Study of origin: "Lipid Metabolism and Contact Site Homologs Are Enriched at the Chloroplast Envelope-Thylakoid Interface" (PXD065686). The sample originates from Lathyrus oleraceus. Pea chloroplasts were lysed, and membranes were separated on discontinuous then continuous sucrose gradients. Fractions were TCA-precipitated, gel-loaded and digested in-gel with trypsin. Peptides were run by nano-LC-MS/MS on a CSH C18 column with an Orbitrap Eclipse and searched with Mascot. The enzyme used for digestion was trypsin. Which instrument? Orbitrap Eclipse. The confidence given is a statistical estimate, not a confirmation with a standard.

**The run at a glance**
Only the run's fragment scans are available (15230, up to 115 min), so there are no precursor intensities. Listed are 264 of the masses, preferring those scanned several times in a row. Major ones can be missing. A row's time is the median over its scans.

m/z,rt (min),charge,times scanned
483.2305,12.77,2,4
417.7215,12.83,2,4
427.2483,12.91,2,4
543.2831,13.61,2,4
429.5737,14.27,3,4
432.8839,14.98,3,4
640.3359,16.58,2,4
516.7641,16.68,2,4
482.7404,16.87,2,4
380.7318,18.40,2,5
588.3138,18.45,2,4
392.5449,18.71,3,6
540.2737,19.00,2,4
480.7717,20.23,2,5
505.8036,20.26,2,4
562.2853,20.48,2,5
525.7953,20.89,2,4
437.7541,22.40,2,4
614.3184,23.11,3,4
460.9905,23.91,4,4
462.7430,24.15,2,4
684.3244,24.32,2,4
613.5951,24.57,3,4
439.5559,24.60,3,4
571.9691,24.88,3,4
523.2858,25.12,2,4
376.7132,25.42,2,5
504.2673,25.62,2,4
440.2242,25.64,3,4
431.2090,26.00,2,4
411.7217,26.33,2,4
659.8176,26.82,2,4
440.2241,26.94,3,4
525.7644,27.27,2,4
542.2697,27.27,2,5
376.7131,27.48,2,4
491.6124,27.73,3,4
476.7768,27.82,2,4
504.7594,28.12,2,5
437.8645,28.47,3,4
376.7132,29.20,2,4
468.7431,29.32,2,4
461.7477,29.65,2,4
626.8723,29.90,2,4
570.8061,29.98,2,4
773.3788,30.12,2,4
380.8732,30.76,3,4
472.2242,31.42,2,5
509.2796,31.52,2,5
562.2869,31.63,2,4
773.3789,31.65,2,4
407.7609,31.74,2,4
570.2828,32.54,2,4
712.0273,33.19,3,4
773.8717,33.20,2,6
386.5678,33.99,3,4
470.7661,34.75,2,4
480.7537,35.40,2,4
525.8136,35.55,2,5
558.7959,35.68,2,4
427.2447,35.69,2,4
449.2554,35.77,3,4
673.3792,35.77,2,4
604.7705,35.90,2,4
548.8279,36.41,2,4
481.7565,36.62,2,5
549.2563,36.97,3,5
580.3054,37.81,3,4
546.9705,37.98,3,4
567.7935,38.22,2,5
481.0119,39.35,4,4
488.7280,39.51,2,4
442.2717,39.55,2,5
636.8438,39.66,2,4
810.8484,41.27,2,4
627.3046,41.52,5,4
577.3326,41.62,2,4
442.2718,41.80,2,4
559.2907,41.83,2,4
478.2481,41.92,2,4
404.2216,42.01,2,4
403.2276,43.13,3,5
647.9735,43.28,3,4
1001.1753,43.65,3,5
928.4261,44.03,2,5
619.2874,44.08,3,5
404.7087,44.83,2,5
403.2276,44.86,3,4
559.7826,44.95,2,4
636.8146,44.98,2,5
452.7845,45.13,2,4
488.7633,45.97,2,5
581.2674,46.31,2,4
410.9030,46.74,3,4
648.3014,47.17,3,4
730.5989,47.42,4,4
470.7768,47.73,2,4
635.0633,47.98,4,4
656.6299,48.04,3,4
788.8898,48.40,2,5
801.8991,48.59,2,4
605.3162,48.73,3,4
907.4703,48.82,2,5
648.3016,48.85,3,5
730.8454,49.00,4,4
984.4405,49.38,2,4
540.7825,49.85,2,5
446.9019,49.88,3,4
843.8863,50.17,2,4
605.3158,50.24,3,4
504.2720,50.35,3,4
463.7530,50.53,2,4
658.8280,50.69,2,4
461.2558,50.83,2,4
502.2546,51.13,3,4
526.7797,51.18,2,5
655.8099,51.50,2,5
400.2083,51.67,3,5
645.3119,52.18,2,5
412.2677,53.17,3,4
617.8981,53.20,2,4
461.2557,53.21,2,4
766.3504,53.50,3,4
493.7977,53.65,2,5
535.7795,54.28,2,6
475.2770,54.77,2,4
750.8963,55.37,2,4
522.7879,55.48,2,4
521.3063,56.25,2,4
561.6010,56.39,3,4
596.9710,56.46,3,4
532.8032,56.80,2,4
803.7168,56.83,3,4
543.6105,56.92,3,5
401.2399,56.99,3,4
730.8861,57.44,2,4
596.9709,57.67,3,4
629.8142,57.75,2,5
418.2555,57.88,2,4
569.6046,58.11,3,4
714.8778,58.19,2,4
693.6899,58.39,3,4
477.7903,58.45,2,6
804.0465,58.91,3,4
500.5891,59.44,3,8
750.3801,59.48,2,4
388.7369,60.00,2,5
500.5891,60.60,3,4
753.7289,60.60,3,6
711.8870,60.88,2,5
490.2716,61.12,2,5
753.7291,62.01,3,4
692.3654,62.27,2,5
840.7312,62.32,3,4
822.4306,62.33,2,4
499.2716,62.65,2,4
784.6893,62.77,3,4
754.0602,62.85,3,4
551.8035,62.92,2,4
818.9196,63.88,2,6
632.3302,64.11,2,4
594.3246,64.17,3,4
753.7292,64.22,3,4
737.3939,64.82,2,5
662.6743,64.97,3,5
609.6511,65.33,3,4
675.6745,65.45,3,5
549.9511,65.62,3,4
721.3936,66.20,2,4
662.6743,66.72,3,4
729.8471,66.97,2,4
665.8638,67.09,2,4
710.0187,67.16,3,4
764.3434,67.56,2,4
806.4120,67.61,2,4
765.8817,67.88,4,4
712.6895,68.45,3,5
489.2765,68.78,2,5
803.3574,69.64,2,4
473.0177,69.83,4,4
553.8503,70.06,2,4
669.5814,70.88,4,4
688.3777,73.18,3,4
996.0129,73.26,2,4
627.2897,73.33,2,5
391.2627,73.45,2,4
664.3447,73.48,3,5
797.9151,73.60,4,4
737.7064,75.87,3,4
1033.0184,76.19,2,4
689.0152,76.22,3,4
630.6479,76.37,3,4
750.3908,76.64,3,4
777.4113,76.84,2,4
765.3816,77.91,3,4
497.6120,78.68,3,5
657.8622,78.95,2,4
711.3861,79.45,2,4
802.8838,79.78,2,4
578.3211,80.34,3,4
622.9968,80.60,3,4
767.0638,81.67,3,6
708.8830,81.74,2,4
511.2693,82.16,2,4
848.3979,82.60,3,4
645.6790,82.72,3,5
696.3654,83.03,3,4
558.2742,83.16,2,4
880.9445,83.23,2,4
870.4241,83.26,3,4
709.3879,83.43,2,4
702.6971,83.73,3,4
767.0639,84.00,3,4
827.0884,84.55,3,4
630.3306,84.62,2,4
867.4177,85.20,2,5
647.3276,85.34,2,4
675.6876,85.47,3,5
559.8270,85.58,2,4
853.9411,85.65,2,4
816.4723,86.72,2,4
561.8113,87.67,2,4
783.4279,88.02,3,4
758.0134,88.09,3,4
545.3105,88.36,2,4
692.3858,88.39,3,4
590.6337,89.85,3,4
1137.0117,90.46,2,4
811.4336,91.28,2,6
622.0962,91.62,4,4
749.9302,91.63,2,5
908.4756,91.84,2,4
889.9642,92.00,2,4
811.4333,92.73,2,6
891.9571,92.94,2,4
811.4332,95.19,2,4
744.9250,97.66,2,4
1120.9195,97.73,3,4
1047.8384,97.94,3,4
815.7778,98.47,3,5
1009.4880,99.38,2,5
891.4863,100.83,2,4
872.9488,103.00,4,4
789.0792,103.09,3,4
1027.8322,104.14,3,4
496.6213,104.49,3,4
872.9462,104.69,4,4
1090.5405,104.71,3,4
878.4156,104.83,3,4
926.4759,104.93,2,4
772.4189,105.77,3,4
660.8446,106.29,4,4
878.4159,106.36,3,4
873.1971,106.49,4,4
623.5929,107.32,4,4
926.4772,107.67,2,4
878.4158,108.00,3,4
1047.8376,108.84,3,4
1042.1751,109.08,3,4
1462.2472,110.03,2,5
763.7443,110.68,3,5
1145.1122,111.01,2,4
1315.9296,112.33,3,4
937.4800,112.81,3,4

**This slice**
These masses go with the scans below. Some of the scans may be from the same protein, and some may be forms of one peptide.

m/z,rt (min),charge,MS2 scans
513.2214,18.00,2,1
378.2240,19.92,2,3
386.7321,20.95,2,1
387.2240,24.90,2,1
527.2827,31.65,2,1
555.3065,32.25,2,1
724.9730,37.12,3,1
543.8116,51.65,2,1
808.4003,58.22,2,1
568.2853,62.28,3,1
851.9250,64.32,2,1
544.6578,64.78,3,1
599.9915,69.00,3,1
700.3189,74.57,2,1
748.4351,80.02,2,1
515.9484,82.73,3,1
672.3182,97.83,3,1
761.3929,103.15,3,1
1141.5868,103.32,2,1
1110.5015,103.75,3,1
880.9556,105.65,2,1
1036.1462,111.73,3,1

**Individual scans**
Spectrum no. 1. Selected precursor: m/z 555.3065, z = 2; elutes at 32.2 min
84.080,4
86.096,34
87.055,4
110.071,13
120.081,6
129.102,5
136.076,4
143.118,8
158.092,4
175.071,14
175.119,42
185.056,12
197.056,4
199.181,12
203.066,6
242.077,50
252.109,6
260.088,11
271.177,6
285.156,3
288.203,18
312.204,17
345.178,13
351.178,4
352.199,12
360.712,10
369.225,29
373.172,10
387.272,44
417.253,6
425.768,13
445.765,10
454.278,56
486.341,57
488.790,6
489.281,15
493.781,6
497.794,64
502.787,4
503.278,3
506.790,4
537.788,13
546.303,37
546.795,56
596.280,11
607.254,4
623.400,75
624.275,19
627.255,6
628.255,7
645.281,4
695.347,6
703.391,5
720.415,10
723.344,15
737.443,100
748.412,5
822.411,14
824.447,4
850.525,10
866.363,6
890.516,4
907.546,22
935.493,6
Peak identities: 737.443 y(6); 623.400 y(5); 497.794 y(9)^2; 486.341 y(4); 546.795 prec-17^2; 454.278 y(8)^2; 242.077 b(3)-18; 387.272 y(3); 175.119 y(1); 546.303 prec-18^2; 86.096 imm L/I; 369.225 y(6)^2; 907.546 y(8); 624.275 b(6); 288.203 y(2); 312.204 y(5)^2; 489.281 y(9)-17^2; 723.344 b(7); 175.071 a(2); 822.411 b(8); 110.071 imm H; 345.178 a(4); 425.768 y(7)^2; 185.056 b(2)-18; 260.088 b(3); 596.280 a(6); 373.172 b(4); 445.765 y(8)-17^2; 850.525 y(7); 720.415 y(6)-17; 360.712 y(6)-17^2; 203.066 b(2); 417.253 y(7)-17^2; 695.347 a(7); 488.790 y(9)-18^2; 271.177 y(2)-17; 935.493 b(9); 252.109 internal NH; 607.254 b(6)-17; 890.516 y(8)-17; 158.092 y(1)-17; 351.178 internal NHV; 87.055 imm N; 285.156 internal GLN
Matches:
1. DSGLNHVVIR: 99%

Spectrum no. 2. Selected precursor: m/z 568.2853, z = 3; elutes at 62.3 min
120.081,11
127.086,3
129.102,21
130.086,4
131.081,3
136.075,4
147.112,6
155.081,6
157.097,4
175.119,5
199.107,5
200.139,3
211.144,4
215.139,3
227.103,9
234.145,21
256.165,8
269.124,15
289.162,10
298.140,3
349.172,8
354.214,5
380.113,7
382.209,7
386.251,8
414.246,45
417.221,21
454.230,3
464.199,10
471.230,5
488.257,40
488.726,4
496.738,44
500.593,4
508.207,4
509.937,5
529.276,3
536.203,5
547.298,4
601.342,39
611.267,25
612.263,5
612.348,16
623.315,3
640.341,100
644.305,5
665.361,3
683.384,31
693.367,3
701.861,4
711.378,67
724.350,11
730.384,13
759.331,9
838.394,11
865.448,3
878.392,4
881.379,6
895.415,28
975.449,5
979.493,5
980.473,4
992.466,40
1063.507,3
Peak identities: 640.341 b(6); 711.378 b(7); 414.246 b(4); 496.738 y(9)^2; 992.466 y(9); 683.384 a(7); 895.415 y(8); 611.267 y(5); 129.102 y(1)-18; 234.145 y(2); 612.348 a(6); 269.124 internal PGN; 724.350 y(6); 838.394 y(7); 120.081 imm F; 464.199 y(4); 227.103 internal PE; 349.172 y(3); 386.251 a(4); 382.209 internal PGNL; 155.081 internal PG; 147.112 y(1); 975.449 y(9)-17; 979.493 b(10); 644.305 internal PGNLFD; 199.107 internal PE-28; 878.392 y(8)-17; 130.086 y(1)-17; 211.144 internal LP; 298.140 internal PEA; 1063.507 y(10); 865.448 b(9); 693.367 b(7)-18; 623.315 b(6)-17; 529.276 internal PGNLF; 127.086 internal PG-28
Matches:
1. RSGLPEAPGNLFDDSK: 99%

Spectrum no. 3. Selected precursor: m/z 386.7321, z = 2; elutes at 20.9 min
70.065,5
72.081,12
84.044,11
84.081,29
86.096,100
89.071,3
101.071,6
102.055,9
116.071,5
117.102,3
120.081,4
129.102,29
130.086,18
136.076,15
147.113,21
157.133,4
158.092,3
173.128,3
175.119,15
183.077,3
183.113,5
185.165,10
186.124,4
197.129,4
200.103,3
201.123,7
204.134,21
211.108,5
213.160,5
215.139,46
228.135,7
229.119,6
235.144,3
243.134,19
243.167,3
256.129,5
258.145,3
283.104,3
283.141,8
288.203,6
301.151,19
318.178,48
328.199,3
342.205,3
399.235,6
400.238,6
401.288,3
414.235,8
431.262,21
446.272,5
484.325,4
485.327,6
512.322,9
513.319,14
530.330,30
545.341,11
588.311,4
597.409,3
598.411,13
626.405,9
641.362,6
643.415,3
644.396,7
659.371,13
Peak identities: 86.096 imm L/I; 318.178 y(3); 215.139 a(2); 530.330 y(5); 84.081 imm K-17; 129.102 y(1)-18; 204.134 y(2); 147.113 y(1); 431.262 y(4); 243.134 b(2); 301.151 y(3)-17; 130.086 y(1)-17; 659.371 y(6); 72.081 imm V; 84.044 imm E-18; 185.165 internal VI-28; 102.055 imm E; 414.235 y(4)-17; 201.123 internal EV-28; 228.135 internal IN; 641.362 y(6)-18; 229.119 internal EV; 211.108 internal EV-18; 213.160 internal VI; 186.124 y(2)-18; 342.205 b(3)
Matches:
1. LEVINGK: 99%

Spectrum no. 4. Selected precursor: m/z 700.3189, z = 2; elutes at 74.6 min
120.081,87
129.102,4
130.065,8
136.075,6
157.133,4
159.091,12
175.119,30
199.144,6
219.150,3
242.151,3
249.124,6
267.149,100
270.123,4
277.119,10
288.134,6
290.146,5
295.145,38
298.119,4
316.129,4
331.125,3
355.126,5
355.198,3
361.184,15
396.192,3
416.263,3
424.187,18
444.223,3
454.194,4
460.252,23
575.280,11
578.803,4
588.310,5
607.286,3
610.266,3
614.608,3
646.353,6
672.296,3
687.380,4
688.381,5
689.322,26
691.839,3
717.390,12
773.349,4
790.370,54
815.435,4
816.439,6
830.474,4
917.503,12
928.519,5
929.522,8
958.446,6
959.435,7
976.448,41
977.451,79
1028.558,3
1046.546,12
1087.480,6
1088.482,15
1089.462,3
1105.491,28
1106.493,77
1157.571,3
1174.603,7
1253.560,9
Peak identities: 267.149 a(2); 120.081 imm F; 790.370 y(7); 976.448 y(8); 295.145 b(2); 175.119 y(1); 1105.491 y(9); 689.322 y(6); 460.252 y(4); 424.187 b(3); 361.184 y(3); 159.091 imm W; 575.280 y(5); 277.119 internal FE; 249.124 internal FE-28; 288.134 internal WT; 1087.480 y(9)-18; 958.446 y(8)-18; 290.146 y(2); 298.119 internal EW-18; 773.349 y(7)-17; 316.129 internal EW; 270.123 internal WT-18; 672.296 y(6)-17; 331.125 internal TND; 396.192 a(3); 610.266 b(4)
Matches:
1. FFEWTNDVADR: 99%

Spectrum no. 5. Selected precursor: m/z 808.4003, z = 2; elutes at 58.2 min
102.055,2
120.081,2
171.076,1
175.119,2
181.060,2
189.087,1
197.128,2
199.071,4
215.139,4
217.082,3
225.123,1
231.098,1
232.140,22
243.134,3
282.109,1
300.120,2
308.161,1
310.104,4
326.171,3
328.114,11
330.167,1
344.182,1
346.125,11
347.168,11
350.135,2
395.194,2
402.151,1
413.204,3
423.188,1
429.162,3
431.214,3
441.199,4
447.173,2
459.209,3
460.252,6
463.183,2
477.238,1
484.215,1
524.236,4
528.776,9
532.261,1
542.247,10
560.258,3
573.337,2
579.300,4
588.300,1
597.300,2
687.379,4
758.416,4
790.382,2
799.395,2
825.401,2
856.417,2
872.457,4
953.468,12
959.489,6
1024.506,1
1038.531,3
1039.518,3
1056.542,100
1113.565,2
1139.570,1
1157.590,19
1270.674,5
Peak identities: 1056.542 y(10); 232.140 y(2); 1157.590 y(11); 328.114 b(3)-18; 347.168 y(3); 346.125 b(3); 542.247 b(5)-18; 528.776 y(10)^2; 460.252 y(4); 959.489 y(9); 1270.674 y(12); 758.416 y(7); 199.071 b(2)-18; 579.300 y(11)^2; 872.457 y(8); 687.379 y(6); 441.199 b(4)-18; 215.139 internal LT; 1039.518 y(10)-17; 560.258 b(5); 217.082 b(2); 1038.531 y(10)-18; 326.171 internal ELT-18; 459.209 b(4); 243.134 internal EL; 431.214 a(4); 102.055 a(1); 597.300 internal PSNANI; 197.128 internal LT-18; 573.337 y(5); 799.395 prec-18^2; 175.119 y(1); 484.215 internal PSNAN; 344.182 internal ELT; 330.167 internal SEL; 532.261 a(5); 189.087 a(2); 1139.570 y(11)-18; 225.123 internal EL-18
Matches:
1. ESELTPSNANILDGR: 99%

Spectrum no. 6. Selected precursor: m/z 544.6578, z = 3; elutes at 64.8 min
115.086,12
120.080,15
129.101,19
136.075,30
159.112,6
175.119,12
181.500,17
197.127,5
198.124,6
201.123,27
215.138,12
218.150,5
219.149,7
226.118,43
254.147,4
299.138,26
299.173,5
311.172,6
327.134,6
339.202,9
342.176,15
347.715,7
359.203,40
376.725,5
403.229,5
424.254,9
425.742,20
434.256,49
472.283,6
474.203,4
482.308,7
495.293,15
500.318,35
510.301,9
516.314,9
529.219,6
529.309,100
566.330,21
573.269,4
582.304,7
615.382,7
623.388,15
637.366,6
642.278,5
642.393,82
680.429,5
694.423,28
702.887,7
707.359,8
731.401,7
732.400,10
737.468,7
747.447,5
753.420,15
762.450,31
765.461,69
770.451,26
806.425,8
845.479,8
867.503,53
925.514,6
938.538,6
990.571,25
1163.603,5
Peak identities: 529.309 y(5); 642.393 y(6); 765.461 b(9); 867.503 y(8); 434.256 y(8)^2; 226.118 internal PQ; 359.203 y(3); 694.423 b(8); 770.451 y(7); 990.571 b(11); 425.742 y(8)-17^2; 753.420 y(7)-17; 623.388 b(7); 342.176 y(3)-17; 495.293 internal PGVGLA; 175.119 y(1); 510.301 b(6); 424.254 internal PGVGL; 339.202 b(8)-17^2; 845.479 b(10)-17; 347.715 b(8)^2; 737.468 a(9); 482.308 a(6); 938.538 y(9); 198.124 internal PQ-28; 311.172 internal PGVG; 472.283 y(4); 376.725 y(7)-18^2; 299.173 internal QIG; 747.447 b(9)-18; 254.147 internal PGV
Matches:
1. KAPGVGLAAPQIGIPSR: 99%

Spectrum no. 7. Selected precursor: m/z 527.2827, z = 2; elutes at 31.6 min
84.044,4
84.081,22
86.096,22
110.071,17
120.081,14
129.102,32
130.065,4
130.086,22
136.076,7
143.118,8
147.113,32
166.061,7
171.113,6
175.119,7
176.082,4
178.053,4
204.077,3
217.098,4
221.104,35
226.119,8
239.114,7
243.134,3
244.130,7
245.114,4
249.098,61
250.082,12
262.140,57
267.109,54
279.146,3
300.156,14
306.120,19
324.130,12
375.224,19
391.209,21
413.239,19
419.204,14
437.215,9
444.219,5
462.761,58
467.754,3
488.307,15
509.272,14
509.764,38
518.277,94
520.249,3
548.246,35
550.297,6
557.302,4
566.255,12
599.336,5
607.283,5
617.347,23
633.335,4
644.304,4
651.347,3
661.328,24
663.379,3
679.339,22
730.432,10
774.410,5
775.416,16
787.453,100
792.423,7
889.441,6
Peak identities: 787.453 y(7); 518.277 prec-18^2; 249.098 b(2)-18; 462.761 y(8)^2; 262.140 y(2); 267.109 b(2); 548.246 b(5)-18; 129.102 y(1)-18; 147.113 y(1); 661.328 b(6)-18; 617.347 y(5); 84.081 imm K-17; 86.096 imm L/I; 679.339 b(6); 130.086 y(1)-17; 306.120 b(3)-18; 375.224 y(3); 413.239 internal GIEL; 110.071 imm H; 488.307 y(4); 300.156 internal GIE; 419.204 b(4)-18; 324.130 b(3); 566.255 b(5); 730.432 y(6); 437.215 b(4); 143.118 internal GI-28; 239.114 a(2); 792.423 b(7); 244.130 y(2)-18; 171.113 internal GI; 889.441 b(8)-18; 774.410 b(7)-18; 599.336 y(5)-18; 84.044 imm E-18; 245.114 y(2)-17; 243.134 internal IE; 651.347 a(6)
Matches:
1. EHGIELIDK: 99%

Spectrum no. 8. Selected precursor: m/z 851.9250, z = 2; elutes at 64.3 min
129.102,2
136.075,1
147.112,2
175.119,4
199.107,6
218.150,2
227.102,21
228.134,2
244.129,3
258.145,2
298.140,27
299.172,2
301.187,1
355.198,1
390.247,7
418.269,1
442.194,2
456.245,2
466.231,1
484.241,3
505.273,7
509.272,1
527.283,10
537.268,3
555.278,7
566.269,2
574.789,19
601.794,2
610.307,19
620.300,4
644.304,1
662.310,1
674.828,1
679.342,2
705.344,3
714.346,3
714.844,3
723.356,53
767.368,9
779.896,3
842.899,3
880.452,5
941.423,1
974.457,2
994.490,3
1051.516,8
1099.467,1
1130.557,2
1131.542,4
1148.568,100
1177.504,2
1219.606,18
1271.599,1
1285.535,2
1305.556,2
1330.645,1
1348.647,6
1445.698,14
Peak identities: 1148.568 y(10); 723.356 y(13)^2; 298.140 internal PEA; 227.102 internal PE; 610.307 y(11)^2; 574.789 y(10)^2; 1219.606 y(11); 1445.698 y(13); 527.283 a(6); 767.368 y(6); 1051.516 y(9); 505.273 y(4); 390.247 y(3); 555.278 b(6); 1348.647 y(12); 199.107 internal PE-28; 880.452 y(7); 1131.542 y(10)-17; 175.119 y(1); 620.300 y(5); 779.896 y(14)^2; 714.844 y(13)-17^2; 994.490 y(8); 714.346 y(13)-18^2; 537.268 b(6)-18; 484.241 b(5); 228.134 internal NL; 566.269 y(10)-17^2; 258.145 b(3); 1130.557 y(10)-18; 456.245 a(5); 601.794 y(11)-17^2; 674.828 y(12)^2; 355.198 b(4); 1330.645 y(12)-18; 466.231 b(5)-18; 644.304 internal PGNLFD
Matches:
1. SGLPEAPGNLFDDSKR: 99%

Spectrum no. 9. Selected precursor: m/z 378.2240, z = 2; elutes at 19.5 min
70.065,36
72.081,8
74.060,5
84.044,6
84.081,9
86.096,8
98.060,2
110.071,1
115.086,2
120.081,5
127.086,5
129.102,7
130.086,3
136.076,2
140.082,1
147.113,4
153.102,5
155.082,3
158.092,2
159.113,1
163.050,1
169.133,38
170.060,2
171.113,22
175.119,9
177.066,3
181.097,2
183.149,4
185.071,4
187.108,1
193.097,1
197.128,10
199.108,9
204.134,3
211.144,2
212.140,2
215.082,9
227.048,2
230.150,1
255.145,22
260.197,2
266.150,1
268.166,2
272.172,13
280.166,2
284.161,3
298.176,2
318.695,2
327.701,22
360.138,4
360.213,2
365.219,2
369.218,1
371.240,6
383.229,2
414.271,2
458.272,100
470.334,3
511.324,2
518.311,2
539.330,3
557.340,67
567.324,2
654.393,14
Peak identities: 458.272 y(4); 557.340 y(5); 169.133 internal PV-28; 70.065 imm P; 171.113 a(2); 327.701 y(6)^2; 255.145 y(2)-17; 654.393 y(6); 272.172 y(2); 197.128 internal PV; 199.108 b(2); 175.119 y(1); 72.081 imm V; 371.240 y(3); 74.060 a(1); 539.330 y(5)-18; 284.161 internal PVS; 318.695 y(6)-18^2; 298.176 b(3); 383.229 internal PVSV; 158.092 y(1)-17; 181.097 b(2)-18; 280.166 b(3)-18; 159.113 internal VS-28; 369.218 prec-18^2; 266.150 internal PVS-18; 187.108 internal VS
Matches:
1. TPVSVPR: 99%

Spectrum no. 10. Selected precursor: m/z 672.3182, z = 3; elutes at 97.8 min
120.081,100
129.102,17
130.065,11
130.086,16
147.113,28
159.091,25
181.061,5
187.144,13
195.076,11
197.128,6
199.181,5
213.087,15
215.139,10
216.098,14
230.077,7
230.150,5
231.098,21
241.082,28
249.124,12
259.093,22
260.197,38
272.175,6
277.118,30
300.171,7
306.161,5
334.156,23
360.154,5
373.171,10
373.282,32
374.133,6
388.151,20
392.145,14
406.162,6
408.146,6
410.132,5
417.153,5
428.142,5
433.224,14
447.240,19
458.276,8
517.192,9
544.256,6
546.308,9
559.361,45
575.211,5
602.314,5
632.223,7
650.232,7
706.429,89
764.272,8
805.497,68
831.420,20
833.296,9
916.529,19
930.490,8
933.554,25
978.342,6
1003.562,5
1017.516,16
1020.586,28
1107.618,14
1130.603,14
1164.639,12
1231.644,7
Peak identities: 120.081 imm F; 706.429 y(5); 805.497 y(6); 559.361 y(4); 260.197 y(2); 373.282 y(3); 277.118 internal EF; 241.082 b(2)-18; 147.113 y(1); 1020.586 y(8); 159.091 imm W; 933.554 y(7); 334.156 internal FW; 259.093 b(2); 231.098 a(2); 388.151 b(3)-18; 447.240 internal FWL; 916.529 y(7)-17; 129.102 y(1)-18; 130.086 y(1)-17; 433.224 internal VFW; 216.098 internal SQ; 392.145 internal FED; 1107.618 y(9); 187.144 y(3)^2; 249.124 internal EF-28; 1164.639 y(10); 517.192 b(4)-18; 546.308 internal VFWL; 833.296 b(7)-18; 764.272 b(6); 632.223 b(5)-18; 230.077 internal DN; 650.232 b(5); 300.171 internal WL; 406.162 b(3); 272.175 internal WL-28; 374.133 internal DNSG; 1003.562 y(8)-17; 360.154 internal GSSQ; 306.161 internal FW-28
Matches:
1. EEFEDNSGSSQVFWLLK: 99%

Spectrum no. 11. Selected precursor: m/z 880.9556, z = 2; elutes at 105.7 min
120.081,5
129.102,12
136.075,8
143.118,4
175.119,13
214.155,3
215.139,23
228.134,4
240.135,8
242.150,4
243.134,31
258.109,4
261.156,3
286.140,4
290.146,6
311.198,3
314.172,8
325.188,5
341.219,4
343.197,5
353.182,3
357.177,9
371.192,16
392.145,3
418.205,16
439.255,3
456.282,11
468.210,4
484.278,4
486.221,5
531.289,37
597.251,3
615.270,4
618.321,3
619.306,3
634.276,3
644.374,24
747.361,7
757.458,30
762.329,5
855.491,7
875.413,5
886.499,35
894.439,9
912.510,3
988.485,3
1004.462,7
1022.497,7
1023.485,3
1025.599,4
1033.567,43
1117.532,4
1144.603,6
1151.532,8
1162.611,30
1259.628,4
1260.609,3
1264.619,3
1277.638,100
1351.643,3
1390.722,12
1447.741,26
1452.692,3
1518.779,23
Peak identities: 1277.638 y(10); 1033.567 y(8); 531.289 y(4); 886.499 y(7); 243.134 b(2); 757.458 y(6); 1162.611 y(9); 1447.741 y(12); 644.374 y(5); 215.139 a(2); 1518.779 y(13); 371.192 b(4); 418.205 y(3); 175.119 y(1); 1390.722 y(11); 456.282 a(5); 357.177 internal LQD; 314.172 b(3); 1004.462 b(9); 290.146 y(2); 1144.603 y(9)-18; 343.197 a(4); 120.081 imm F; 875.413 b(8); 286.140 internal GID; 242.150 internal LQ; 1117.532 b(10); 258.109 internal EAG; 1259.628 y(10)-18; 484.278 b(5); 392.145 internal DEF; 1260.609 y(10)-17; 353.182 b(4)-18; 214.155 internal LQ-28
Matches:
1. LEAGIDEFELILQDR: 99%
Probable co-eluting peptide: EKLNLINSIYTSLEQFENDKNK, charge 3, m/z 880.79; its peaks: 261.156 y(2); 618.321 y(5); 747.361 y(6); 912.510 b(8); 1022.497 y(8); 1025.599 b(9); 1151.532 y(9); 1264.619 y(10); 1351.643 y(11); 1452.692 y(12)

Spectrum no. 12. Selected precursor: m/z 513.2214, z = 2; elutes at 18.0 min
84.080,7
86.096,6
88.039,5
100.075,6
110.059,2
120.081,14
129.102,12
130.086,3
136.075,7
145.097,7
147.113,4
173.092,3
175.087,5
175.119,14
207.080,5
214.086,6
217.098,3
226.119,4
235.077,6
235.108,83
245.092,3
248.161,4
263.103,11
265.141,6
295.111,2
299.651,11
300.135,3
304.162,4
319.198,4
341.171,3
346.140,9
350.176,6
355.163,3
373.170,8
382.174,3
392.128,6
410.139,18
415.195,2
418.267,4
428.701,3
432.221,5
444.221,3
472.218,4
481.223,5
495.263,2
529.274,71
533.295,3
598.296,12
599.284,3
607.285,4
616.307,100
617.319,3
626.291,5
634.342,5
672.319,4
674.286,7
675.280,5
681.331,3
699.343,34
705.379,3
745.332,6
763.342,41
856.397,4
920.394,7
Peak identities: 616.307 y(5); 235.108 a(2); 529.274 y(4); 763.342 y(6); 699.343 y(6)-64; 410.139 b(3); 175.119 y(1); 120.081 imm F; 598.296 y(5)-18; 299.651 y(5)-18^2; 263.103 b(2); 346.140 b(3)-64; 373.170 y(6)-18^2; 265.141 y(4)^2; 235.077 internal M(ox)S; 392.128 b(3)-18; 745.332 y(6)-18; 350.176 y(6)-64^2; 481.223 prec-64^2; 432.221 y(3); 88.039 a(1); 207.080 internal M(ox)S-28; 226.119 internal PQ; 304.162 y(2); 245.092 b(2)-18; 382.174 y(6)^2; 599.284 y(5)-17; 355.163 internal PQE; 415.195 y(3)-17; 295.111 internal FM(ox)
Matches:
1. DFM(ox)SPQER: 99%

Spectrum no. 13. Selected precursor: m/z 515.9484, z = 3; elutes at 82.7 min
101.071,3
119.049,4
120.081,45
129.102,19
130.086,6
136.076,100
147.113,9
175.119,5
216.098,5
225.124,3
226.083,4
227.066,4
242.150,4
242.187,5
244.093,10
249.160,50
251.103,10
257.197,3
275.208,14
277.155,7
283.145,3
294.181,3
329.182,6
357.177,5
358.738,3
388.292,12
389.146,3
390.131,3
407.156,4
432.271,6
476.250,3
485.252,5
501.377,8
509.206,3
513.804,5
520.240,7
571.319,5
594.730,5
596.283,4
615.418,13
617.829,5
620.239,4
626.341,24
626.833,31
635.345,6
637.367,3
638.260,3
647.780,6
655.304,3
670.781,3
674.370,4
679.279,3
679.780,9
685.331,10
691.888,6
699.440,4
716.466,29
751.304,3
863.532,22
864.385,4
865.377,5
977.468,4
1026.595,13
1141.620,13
Peak identities: 136.076 imm Y; 249.160 a(2); 120.081 imm F; 626.833 y(10)-17^2; 716.466 y(6); 626.341 y(10)-18^2; 863.532 y(7); 129.102 y(1)-18; 275.208 y(2); 1141.620 y(9); 1026.595 y(8); 615.418 y(5); 388.292 y(3); 244.093 internal QD; 147.113 y(1); 501.377 y(4); 277.155 b(2); 520.240 b(4); 691.888 y(11)^2; 329.182 internal TNI; 635.345 y(10)^2; 130.086 y(1)-17; 432.271 y(7)^2; 242.187 internal LK; 357.177 internal LQD; 571.319 y(9)^2; 513.804 y(8)^2; 216.098 internal TN; 407.156 internal QDY; 242.150 internal LQ; 699.440 y(6)-17; 476.250 internal FTNI; 358.738 y(6)^2; 257.197 y(2)-18; 101.071 imm Q
Matches:
1. YLQDYFTNILKK: 99%

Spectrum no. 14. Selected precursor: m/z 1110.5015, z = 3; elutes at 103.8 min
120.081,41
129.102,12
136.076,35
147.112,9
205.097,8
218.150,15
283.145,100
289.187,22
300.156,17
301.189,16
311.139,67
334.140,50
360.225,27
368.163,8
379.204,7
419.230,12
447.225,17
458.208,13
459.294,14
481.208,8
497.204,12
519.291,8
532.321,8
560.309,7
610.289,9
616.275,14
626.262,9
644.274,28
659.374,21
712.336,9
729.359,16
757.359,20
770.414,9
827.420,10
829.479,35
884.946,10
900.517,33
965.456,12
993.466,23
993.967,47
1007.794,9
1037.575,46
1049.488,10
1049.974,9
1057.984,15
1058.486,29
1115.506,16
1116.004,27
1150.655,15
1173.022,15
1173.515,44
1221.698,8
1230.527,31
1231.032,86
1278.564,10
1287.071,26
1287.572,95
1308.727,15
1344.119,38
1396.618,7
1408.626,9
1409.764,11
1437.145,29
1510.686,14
Peak identities: 283.145 a(2); 1231.032 y(24)^2+i; 311.139 b(2); 334.140 internal FGE; 993.967 y(20)^2+i; 1037.575 y(11); 120.081 imm F; 829.479 y(9); 136.076 imm Y; 900.517 y(10); 1230.527 y(24)^2; 1058.486 y(21)^2+i; 644.274 b(5); 1116.004 y(22)^2+i; 360.225 y(4); 1287.071 y(25)^2; 993.466 y(20)^2; 289.187 y(3); 659.374 y(7); 757.359 b(6); 300.156 internal GEI; 447.225 internal FGEI; 729.359 a(6); 1115.506 y(22)^2; 1308.727 y(14); 218.150 y(2); 1173.022 y(23)^2; 1150.655 y(12); 1057.984 y(21)^2; 616.275 a(5); 459.294 y(5); 458.208 b(3); 129.102 y(1)-18; 497.204 internal YFGE; 1409.764 y(15); 827.420 y(17)^2; 1278.564 y(25)-17^2; 884.946 y(18)^2; 626.262 b(5)-18; 147.112 y(1); 519.291 y(11)^2; 205.097 internal FG; 1221.698 y(13); 368.163 internal YFG
Matches:
1. FYFGEILDDDEGC(cam)DDETSALHAGIAEVAAAK: 99%

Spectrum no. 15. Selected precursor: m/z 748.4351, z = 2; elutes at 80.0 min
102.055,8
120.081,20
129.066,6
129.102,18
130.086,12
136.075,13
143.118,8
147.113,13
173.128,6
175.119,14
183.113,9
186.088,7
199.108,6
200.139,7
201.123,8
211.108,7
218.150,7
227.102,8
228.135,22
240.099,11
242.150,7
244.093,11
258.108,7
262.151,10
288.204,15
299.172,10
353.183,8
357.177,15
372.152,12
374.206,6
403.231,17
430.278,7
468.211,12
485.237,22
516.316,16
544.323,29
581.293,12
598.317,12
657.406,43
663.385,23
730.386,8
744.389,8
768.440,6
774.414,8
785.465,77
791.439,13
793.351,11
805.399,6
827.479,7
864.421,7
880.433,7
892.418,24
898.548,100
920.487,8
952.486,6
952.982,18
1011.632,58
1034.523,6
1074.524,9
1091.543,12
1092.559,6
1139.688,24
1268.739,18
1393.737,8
Peak identities: 898.548 y(8); 785.465 y(7); 1011.632 y(9); 657.406 y(6); 544.323 y(5); 1139.688 y(10); 228.135 b(2); 485.237 b(4); 1268.739 y(11); 357.177 b(3); 288.204 y(2); 175.119 y(1); 372.152 internal NEQ; 468.211 b(4)-17; 598.317 b(5); 581.293 b(5)-17; 240.099 internal EQ-18; 244.093 internal NE; 299.172 internal INA; 102.055 imm E; 258.108 internal EQ; 186.088 internal NA; 430.278 y(4); 242.150 internal QL; 211.108 b(2)-17; 200.139 a(2); 768.440 y(7)-17
Matches:
1. LNEQLLQINAALR: 99%

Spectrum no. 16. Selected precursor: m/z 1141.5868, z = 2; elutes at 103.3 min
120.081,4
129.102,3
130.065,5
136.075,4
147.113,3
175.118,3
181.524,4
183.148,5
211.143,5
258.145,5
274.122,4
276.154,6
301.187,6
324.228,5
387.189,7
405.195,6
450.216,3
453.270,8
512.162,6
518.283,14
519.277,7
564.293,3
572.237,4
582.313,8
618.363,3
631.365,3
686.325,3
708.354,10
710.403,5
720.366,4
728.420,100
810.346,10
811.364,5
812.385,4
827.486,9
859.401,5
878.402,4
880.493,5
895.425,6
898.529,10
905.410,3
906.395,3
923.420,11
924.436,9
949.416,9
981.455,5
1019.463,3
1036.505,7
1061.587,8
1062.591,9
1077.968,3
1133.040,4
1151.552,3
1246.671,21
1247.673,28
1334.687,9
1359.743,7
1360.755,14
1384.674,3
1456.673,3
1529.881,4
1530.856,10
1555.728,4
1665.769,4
Peak identities: 728.420 y(6); 1247.673 y(11)+i; 1246.671 y(11); 518.283 y(4); 923.420 b(8); 898.529 y(8); 827.486 y(7); 1062.591 y(9)+i; 453.270 internal PILE; 1061.587 y(9); 582.313 internal PILEE; 1359.743 y(12); 387.189 y(3)-18; 1036.505 b(9); 405.195 y(3); 276.154 y(2); 512.162 internal C(cam)GFM(ox); 710.403 y(6)-18; 258.145 y(2)-18; 324.228 internal PIL; 211.143 internal PI; 183.148 internal PI-28; 1529.881 y(14); 120.081 imm F; 136.075 imm Y; 274.122 b(2); 906.395 b(8)-17; 631.365 y(5); 129.102 y(1)-18; 147.113 y(1); 1019.463 b(9)-17; 905.410 b(8)-18
Matches:
1. LC(cam)GFM(ox)QGLIGQYAVPILEEK: 99%

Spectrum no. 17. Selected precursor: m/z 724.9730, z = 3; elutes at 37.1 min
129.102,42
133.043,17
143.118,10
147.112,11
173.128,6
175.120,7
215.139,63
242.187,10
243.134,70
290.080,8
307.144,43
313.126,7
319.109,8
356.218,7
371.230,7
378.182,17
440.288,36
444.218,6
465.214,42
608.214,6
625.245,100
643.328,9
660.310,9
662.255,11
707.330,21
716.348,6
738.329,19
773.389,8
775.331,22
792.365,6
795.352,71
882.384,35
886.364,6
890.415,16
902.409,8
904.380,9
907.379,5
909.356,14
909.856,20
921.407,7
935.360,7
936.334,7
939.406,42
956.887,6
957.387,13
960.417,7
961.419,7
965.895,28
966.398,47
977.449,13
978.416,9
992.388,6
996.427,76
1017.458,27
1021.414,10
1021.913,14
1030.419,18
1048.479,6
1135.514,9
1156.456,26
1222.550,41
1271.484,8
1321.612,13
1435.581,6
Peak identities: 625.245 y(5); 996.427 y(10); 795.352 y(7); 243.134 b(2); 215.139 a(2); 966.398 y(17)^2+i; 307.144 y(2); 129.102 y(1)-18; 939.406 y(9); 465.214 y(4); 882.384 y(8); 965.895 y(17)^2; 1017.458 b(8); 1156.456 y(11); 909.856 y(16)^2+i; 738.329 y(6); 1030.419 y(18)^2; 133.043 imm C(cam); 378.182 y(3); 909.356 y(16)^2; 1021.913 y(18)-18^2+i; 957.387 y(17)-17^2; 147.112 y(1); 242.187 internal LK; 1021.414 y(18)-18^2; 978.416 y(10)-18; 773.389 b(6); 1271.484 y(12); 319.109 internal C(cam)SA; 290.080 internal EC(cam); 356.218 b(3); 313.126 y(5)^2; 371.230 internal ELK; 1435.581 b(13); 608.214 y(5)-17; 956.887 y(17)-18^2
Matches:
1. IELKEC(cam)EDC(cam)GGSGIC(cam)SAC(cam)K: 99%

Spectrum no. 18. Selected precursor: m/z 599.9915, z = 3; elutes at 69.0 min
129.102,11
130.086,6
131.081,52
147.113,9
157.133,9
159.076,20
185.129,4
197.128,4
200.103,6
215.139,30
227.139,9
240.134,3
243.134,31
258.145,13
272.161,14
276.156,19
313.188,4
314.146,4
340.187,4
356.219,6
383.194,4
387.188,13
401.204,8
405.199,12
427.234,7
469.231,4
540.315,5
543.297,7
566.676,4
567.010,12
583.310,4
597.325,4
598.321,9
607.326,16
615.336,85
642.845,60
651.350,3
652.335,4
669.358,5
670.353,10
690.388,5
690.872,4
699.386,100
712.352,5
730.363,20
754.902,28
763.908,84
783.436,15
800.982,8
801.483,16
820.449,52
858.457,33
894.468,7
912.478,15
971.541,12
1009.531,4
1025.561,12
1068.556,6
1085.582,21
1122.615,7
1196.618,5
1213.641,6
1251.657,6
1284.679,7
Peak identities: 699.386 y(12)^2; 615.336 y(5); 763.908 y(13)^2; 642.845 y(11)^2; 131.081 a(2); 820.449 y(14)^2; 858.457 y(7); 243.134 internal LE; 215.139 internal LE-28; 754.902 y(13)-18^2; 1085.582 y(9); 159.076 b(2); 730.363 y(6); 276.156 y(2); 607.326 y(10)^2; 272.161 b(3); 258.145 y(2)-18; 387.188 y(3)-18; 971.541 y(8); 405.199 y(3); 129.102 y(1)-18; 598.321 y(10)-18^2; 147.113 y(1); 157.133 internal AL-28; 401.204 b(4); 543.297 y(9)^2; 1284.679 y(11); 356.219 internal LEL; 1213.641 y(10); 200.103 internal AQ; 1068.556 y(9)-17; 130.086 y(1)-17; 712.352 y(6)-18; 1196.618 y(10)-17; 313.188 internal LAQ; 185.129 internal AL; 690.872 y(12)-17^2; 314.146 internal AQN; 583.310 b(11)-18^2; 597.325 y(5)-18; 383.194 b(4)-18; 469.231 internal PIEE; 340.187 internal PIE
Matches:
1. SALELAQNIKDPIEEK: 99%

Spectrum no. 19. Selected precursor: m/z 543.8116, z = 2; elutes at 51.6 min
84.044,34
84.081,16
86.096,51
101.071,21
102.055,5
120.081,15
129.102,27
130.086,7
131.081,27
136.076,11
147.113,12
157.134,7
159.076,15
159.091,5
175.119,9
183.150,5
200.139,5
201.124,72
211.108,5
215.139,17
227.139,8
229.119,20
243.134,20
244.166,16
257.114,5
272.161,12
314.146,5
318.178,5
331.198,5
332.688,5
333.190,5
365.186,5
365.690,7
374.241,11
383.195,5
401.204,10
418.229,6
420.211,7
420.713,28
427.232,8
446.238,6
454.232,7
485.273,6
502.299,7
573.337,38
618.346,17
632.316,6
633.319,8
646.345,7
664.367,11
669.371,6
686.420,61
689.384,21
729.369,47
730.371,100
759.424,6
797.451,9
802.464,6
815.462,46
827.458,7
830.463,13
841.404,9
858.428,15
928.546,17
Relative to scan 18, the neutral mass is about 711.34 Da lighter. The peaks in common include scan 18's b(2), b(3), b(4) and y(1). Shifted by that mass: scan 18's y(9) to 374.241 (y(3) here), y(10) to 502.299 (y(4) here), y(11) to 573.337 (y(5) here).
Peak identities: 686.420 y(6); 86.096 imm L/I; 815.462 y(7); 573.337 y(5); 84.044 imm E-18; 129.102 y(1)-18; 131.081 a(2); 101.071 imm Q; 928.546 y(8); 244.166 a(3); 84.081 imm K-17; 159.076 b(2); 147.113 y(1); 272.161 b(3); 374.241 y(3); 401.204 b(4); 797.451 y(7)-18; 427.232 internal LAQN; 502.299 y(4); 130.086 y(1)-17; 485.273 y(4)-17; 314.146 internal AQN; 383.195 b(4)-18; 102.055 imm E
Matches:
1. SALELAQNIK: 99%

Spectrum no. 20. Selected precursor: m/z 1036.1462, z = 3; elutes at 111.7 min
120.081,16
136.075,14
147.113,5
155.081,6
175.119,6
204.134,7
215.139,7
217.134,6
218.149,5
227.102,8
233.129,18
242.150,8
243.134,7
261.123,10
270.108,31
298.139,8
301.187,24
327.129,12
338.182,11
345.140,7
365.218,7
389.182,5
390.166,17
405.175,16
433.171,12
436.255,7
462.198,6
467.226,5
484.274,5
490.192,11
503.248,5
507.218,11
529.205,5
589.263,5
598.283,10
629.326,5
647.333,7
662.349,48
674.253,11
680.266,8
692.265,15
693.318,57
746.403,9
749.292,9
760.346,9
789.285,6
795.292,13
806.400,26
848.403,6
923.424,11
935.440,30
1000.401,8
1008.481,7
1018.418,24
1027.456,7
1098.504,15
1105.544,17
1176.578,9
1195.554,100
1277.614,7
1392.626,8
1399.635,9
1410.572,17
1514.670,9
Peak identities: 1195.554 y(9); 693.318 y(5); 935.440 y(7); 806.400 y(6); 233.129 internal PY-28; 390.166 internal PYE; 120.081 imm F; 1098.504 y(8); 136.075 imm Y; 338.182 y(2); 598.283 y(9)^2; 261.123 internal PY; 1514.670 y(12); 1399.635 y(11); 746.403 b(6); 227.102 internal PE; 242.150 internal LQ; 215.139 a(2); 647.333 b(5); 243.134 b(2); 175.119 y(1); 503.248 internal PYEL; 484.274 b(4); 629.326 b(5)-18; 467.226 y(3)
Matches:
1. ELLQYVGGIEEDM(ox)VDGFPYELPEEYR: 99%

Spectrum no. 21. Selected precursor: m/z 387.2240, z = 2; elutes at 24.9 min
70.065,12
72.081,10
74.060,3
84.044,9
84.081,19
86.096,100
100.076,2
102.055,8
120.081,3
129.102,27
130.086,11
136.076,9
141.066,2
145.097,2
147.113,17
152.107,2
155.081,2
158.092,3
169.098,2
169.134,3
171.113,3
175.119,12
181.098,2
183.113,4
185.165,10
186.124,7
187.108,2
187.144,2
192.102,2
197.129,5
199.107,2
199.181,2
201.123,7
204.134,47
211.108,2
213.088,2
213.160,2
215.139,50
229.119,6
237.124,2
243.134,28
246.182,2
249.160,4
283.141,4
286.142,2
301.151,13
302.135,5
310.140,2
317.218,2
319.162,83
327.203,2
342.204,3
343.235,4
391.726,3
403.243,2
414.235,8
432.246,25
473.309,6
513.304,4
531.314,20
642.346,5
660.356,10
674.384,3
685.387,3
Compared with scan 3, this peptide measures about 0.98 Da heavier. Recurring here: that scan's b(2), b(3), y(1) and y(2). Moved by the same mass: scan 3's y(3) to 319.162, y(4) to 432.246, y(5) to 531.314, y(6) to 660.356.
Peak identities: 86.096 imm L/I; 319.162 y(3); 215.139 a(2); 204.134 y(2); 243.134 b(2); 129.102 y(1)-18; 432.246 y(4); 531.314 y(5); 84.081 imm K-17; 147.113 y(1); 301.151 y(3)-18; 130.086 y(1)-17; 660.356 y(6); 185.165 internal VI-28; 72.081 imm V; 84.044 imm E-18; 414.235 y(4)-18; 102.055 imm E; 201.123 internal EV-28; 186.124 y(2)-18; 229.119 internal EV; 302.135 y(3)-17; 642.346 y(6)-18; 342.204 b(3); 213.160 internal VI; 187.108 y(2)-17; 211.108 internal EV-18; 286.142 internal IN(deam)G
Matches:
1. LEVIN(deam)GK: 99%

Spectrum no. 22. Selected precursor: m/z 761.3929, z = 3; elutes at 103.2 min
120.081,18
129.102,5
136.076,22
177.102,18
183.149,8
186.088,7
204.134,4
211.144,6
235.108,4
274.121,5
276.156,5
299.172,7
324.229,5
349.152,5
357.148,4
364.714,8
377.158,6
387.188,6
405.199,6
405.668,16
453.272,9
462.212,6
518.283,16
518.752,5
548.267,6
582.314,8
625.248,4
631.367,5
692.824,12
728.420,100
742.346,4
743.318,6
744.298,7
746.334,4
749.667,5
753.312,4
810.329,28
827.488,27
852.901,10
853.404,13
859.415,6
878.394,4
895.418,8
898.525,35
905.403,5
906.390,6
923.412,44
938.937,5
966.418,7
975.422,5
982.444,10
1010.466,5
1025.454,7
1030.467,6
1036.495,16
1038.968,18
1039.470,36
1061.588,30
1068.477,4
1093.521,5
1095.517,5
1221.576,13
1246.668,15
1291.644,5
The same neutral mass as scan 16, at another charge and at about the same time. Shared peaks include that scan's y(3), y(4), y(5), y(6), y(7), y(8), y(9) and y(11).
Peak identities: 728.420 y(6); 923.412 b(8); 898.525 y(8); 1061.588 y(9); 810.329 b(7); 827.488 y(7); 136.076 imm Y; 120.081 imm F; 518.283 y(4); 1036.495 b(9); 1246.668 y(11); 1221.576 b(11); 453.272 internal PILE; 895.418 a(8); 183.149 internal PI-28; 364.714 y(6)^2; 582.314 internal PILEE; 186.088 internal QG; 299.172 internal QGL; 211.144 internal PI; 859.415 b(8)-64; 405.199 y(3); 906.390 b(8)-17; 387.188 y(3)-18; 324.229 internal PIL; 129.102 y(1)-18; 905.403 b(8)-18; 274.121 b(2); 1093.521 b(10); 276.156 y(2); 349.152 internal GQY; 631.367 y(5); 235.108 internal YA; 625.248 b(5); 746.334 b(7)-64; 753.312 b(6)
Matches:
1. LC(cam)GFM(ox)QGLIGQYAVPILEEK: 99%

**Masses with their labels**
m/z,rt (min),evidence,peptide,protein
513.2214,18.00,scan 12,DFM(ox)SPQER,Protein TIC 100 (A0A9D4X3G5)
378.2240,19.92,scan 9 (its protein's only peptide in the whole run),TPVSVPR,Protein kinase domain-containing protein (A0A9D4XA35) (rests on one peptide)
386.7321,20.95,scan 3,LEVINGK,Nuclear transport factor 2 domain-containing protein (A0A9D4Y338)
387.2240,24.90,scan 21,LEVIN(deam)GK,Nuclear transport factor 2 domain-containing protein (A0A9D4Y338)
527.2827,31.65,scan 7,EHGIELIDK,peptidylprolyl isomerase (A0A9D5BF26)
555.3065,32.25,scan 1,DSGLNHVVIR,NmrA-like domain-containing protein (A0A9D4WIR4)
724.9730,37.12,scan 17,IELKEC(cam)EDC(cam)GGSGIC(cam)SAC(cam)K,DUF7895 domain-containing protein (A0A9D4VS05)
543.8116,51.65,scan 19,SALELAQNIK,"Protein FLUORESCENT IN BLUE LIGHT, chloroplastic (A0A9D5AX20)"
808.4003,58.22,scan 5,ESELTPSNANILDGR,peptidylprolyl isomerase (A0A9D5BF26)
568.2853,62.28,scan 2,RSGLPEAPGNLFDDSK,Uncharacterized protein (A0A9D5AH90)
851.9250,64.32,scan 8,SGLPEAPGNLFDDSKR,Uncharacterized protein (A0A9D5AH90)
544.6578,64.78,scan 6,KAPGVGLAAPQIGIPSR,Peptide deformylase (A0A9D4VZQ5)
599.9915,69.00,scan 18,SALELAQNIKDPIEEK,"Protein FLUORESCENT IN BLUE LIGHT, chloroplastic (A0A9D5AX20)"
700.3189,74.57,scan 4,FFEWTNDVADR,NmrA-like domain-containing protein (A0A9D4WIR4)
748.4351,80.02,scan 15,LNEQLLQINAALR,"Protein FLUORESCENT IN BLUE LIGHT, chloroplastic (A0A9D5AX20)"
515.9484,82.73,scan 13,YLQDYFTNILKK,NmrA-like domain-containing protein (A0A9D4WIR4)
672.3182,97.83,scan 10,EEFEDNSGSSQVFWLLK,peptidylprolyl isomerase (A0A9D5BF26)
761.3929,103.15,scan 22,LC(cam)GFM(ox)QGLIGQYAVPILEEK,NmrA-like domain-containing protein (A0A9D4WIR4)
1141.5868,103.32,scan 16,LC(cam)GFM(ox)QGLIGQYAVPILEEK,NmrA-like domain-containing protein (A0A9D4WIR4)
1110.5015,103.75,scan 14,FYFGEILDDDEGC(cam)DDETSALHAGIAEVAAAK,Protein TIC 100 (A0A9D4X3G5)
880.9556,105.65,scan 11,LEAGIDEFELILQDR,peptidylprolyl isomerase (A0A9D5BF26)
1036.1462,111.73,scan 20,ELLQYVGGIEEDM(ox)VDGFPYELPEEYR,peptidylprolyl isomerase (A0A9D5BF26)

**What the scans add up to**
- Scans 1, 4, 13, 16 and 22: 4 peptides of NmrA-like domain-containing protein (KIW84_050015, A0A9D4WIR4). These scans cover residues 206-235, 316-326 and 363-374 of its 389 residues.
- Scans 2 and 8: 2 peptides of Uncharacterized protein (KIW84_053784, A0A9D5AH90). These scans cover residues 167-183 of its 232 residues.
- Scans 5, 7, 10, 11 and 20: 5 peptides of peptidylprolyl isomerase (KIW84_011487, A0A9D5BF26). These scans cover residues 187-210, 221-246 and 378-409 of its 453 residues.
- Scans 12 and 14: 2 peptides of Protein TIC 100 (KIW84_057159, A0A9D4X3G5). These scans cover residues 272-279 and 348-378 of its 829 residues.
- Scans 15, 18 and 19: 3 peptides of Protein FLUORESCENT IN BLUE LIGHT, chloroplastic (KIW84_045689, A0A9D5AX20). These scans cover residues 139-151 and 212-227 of its 300 residues.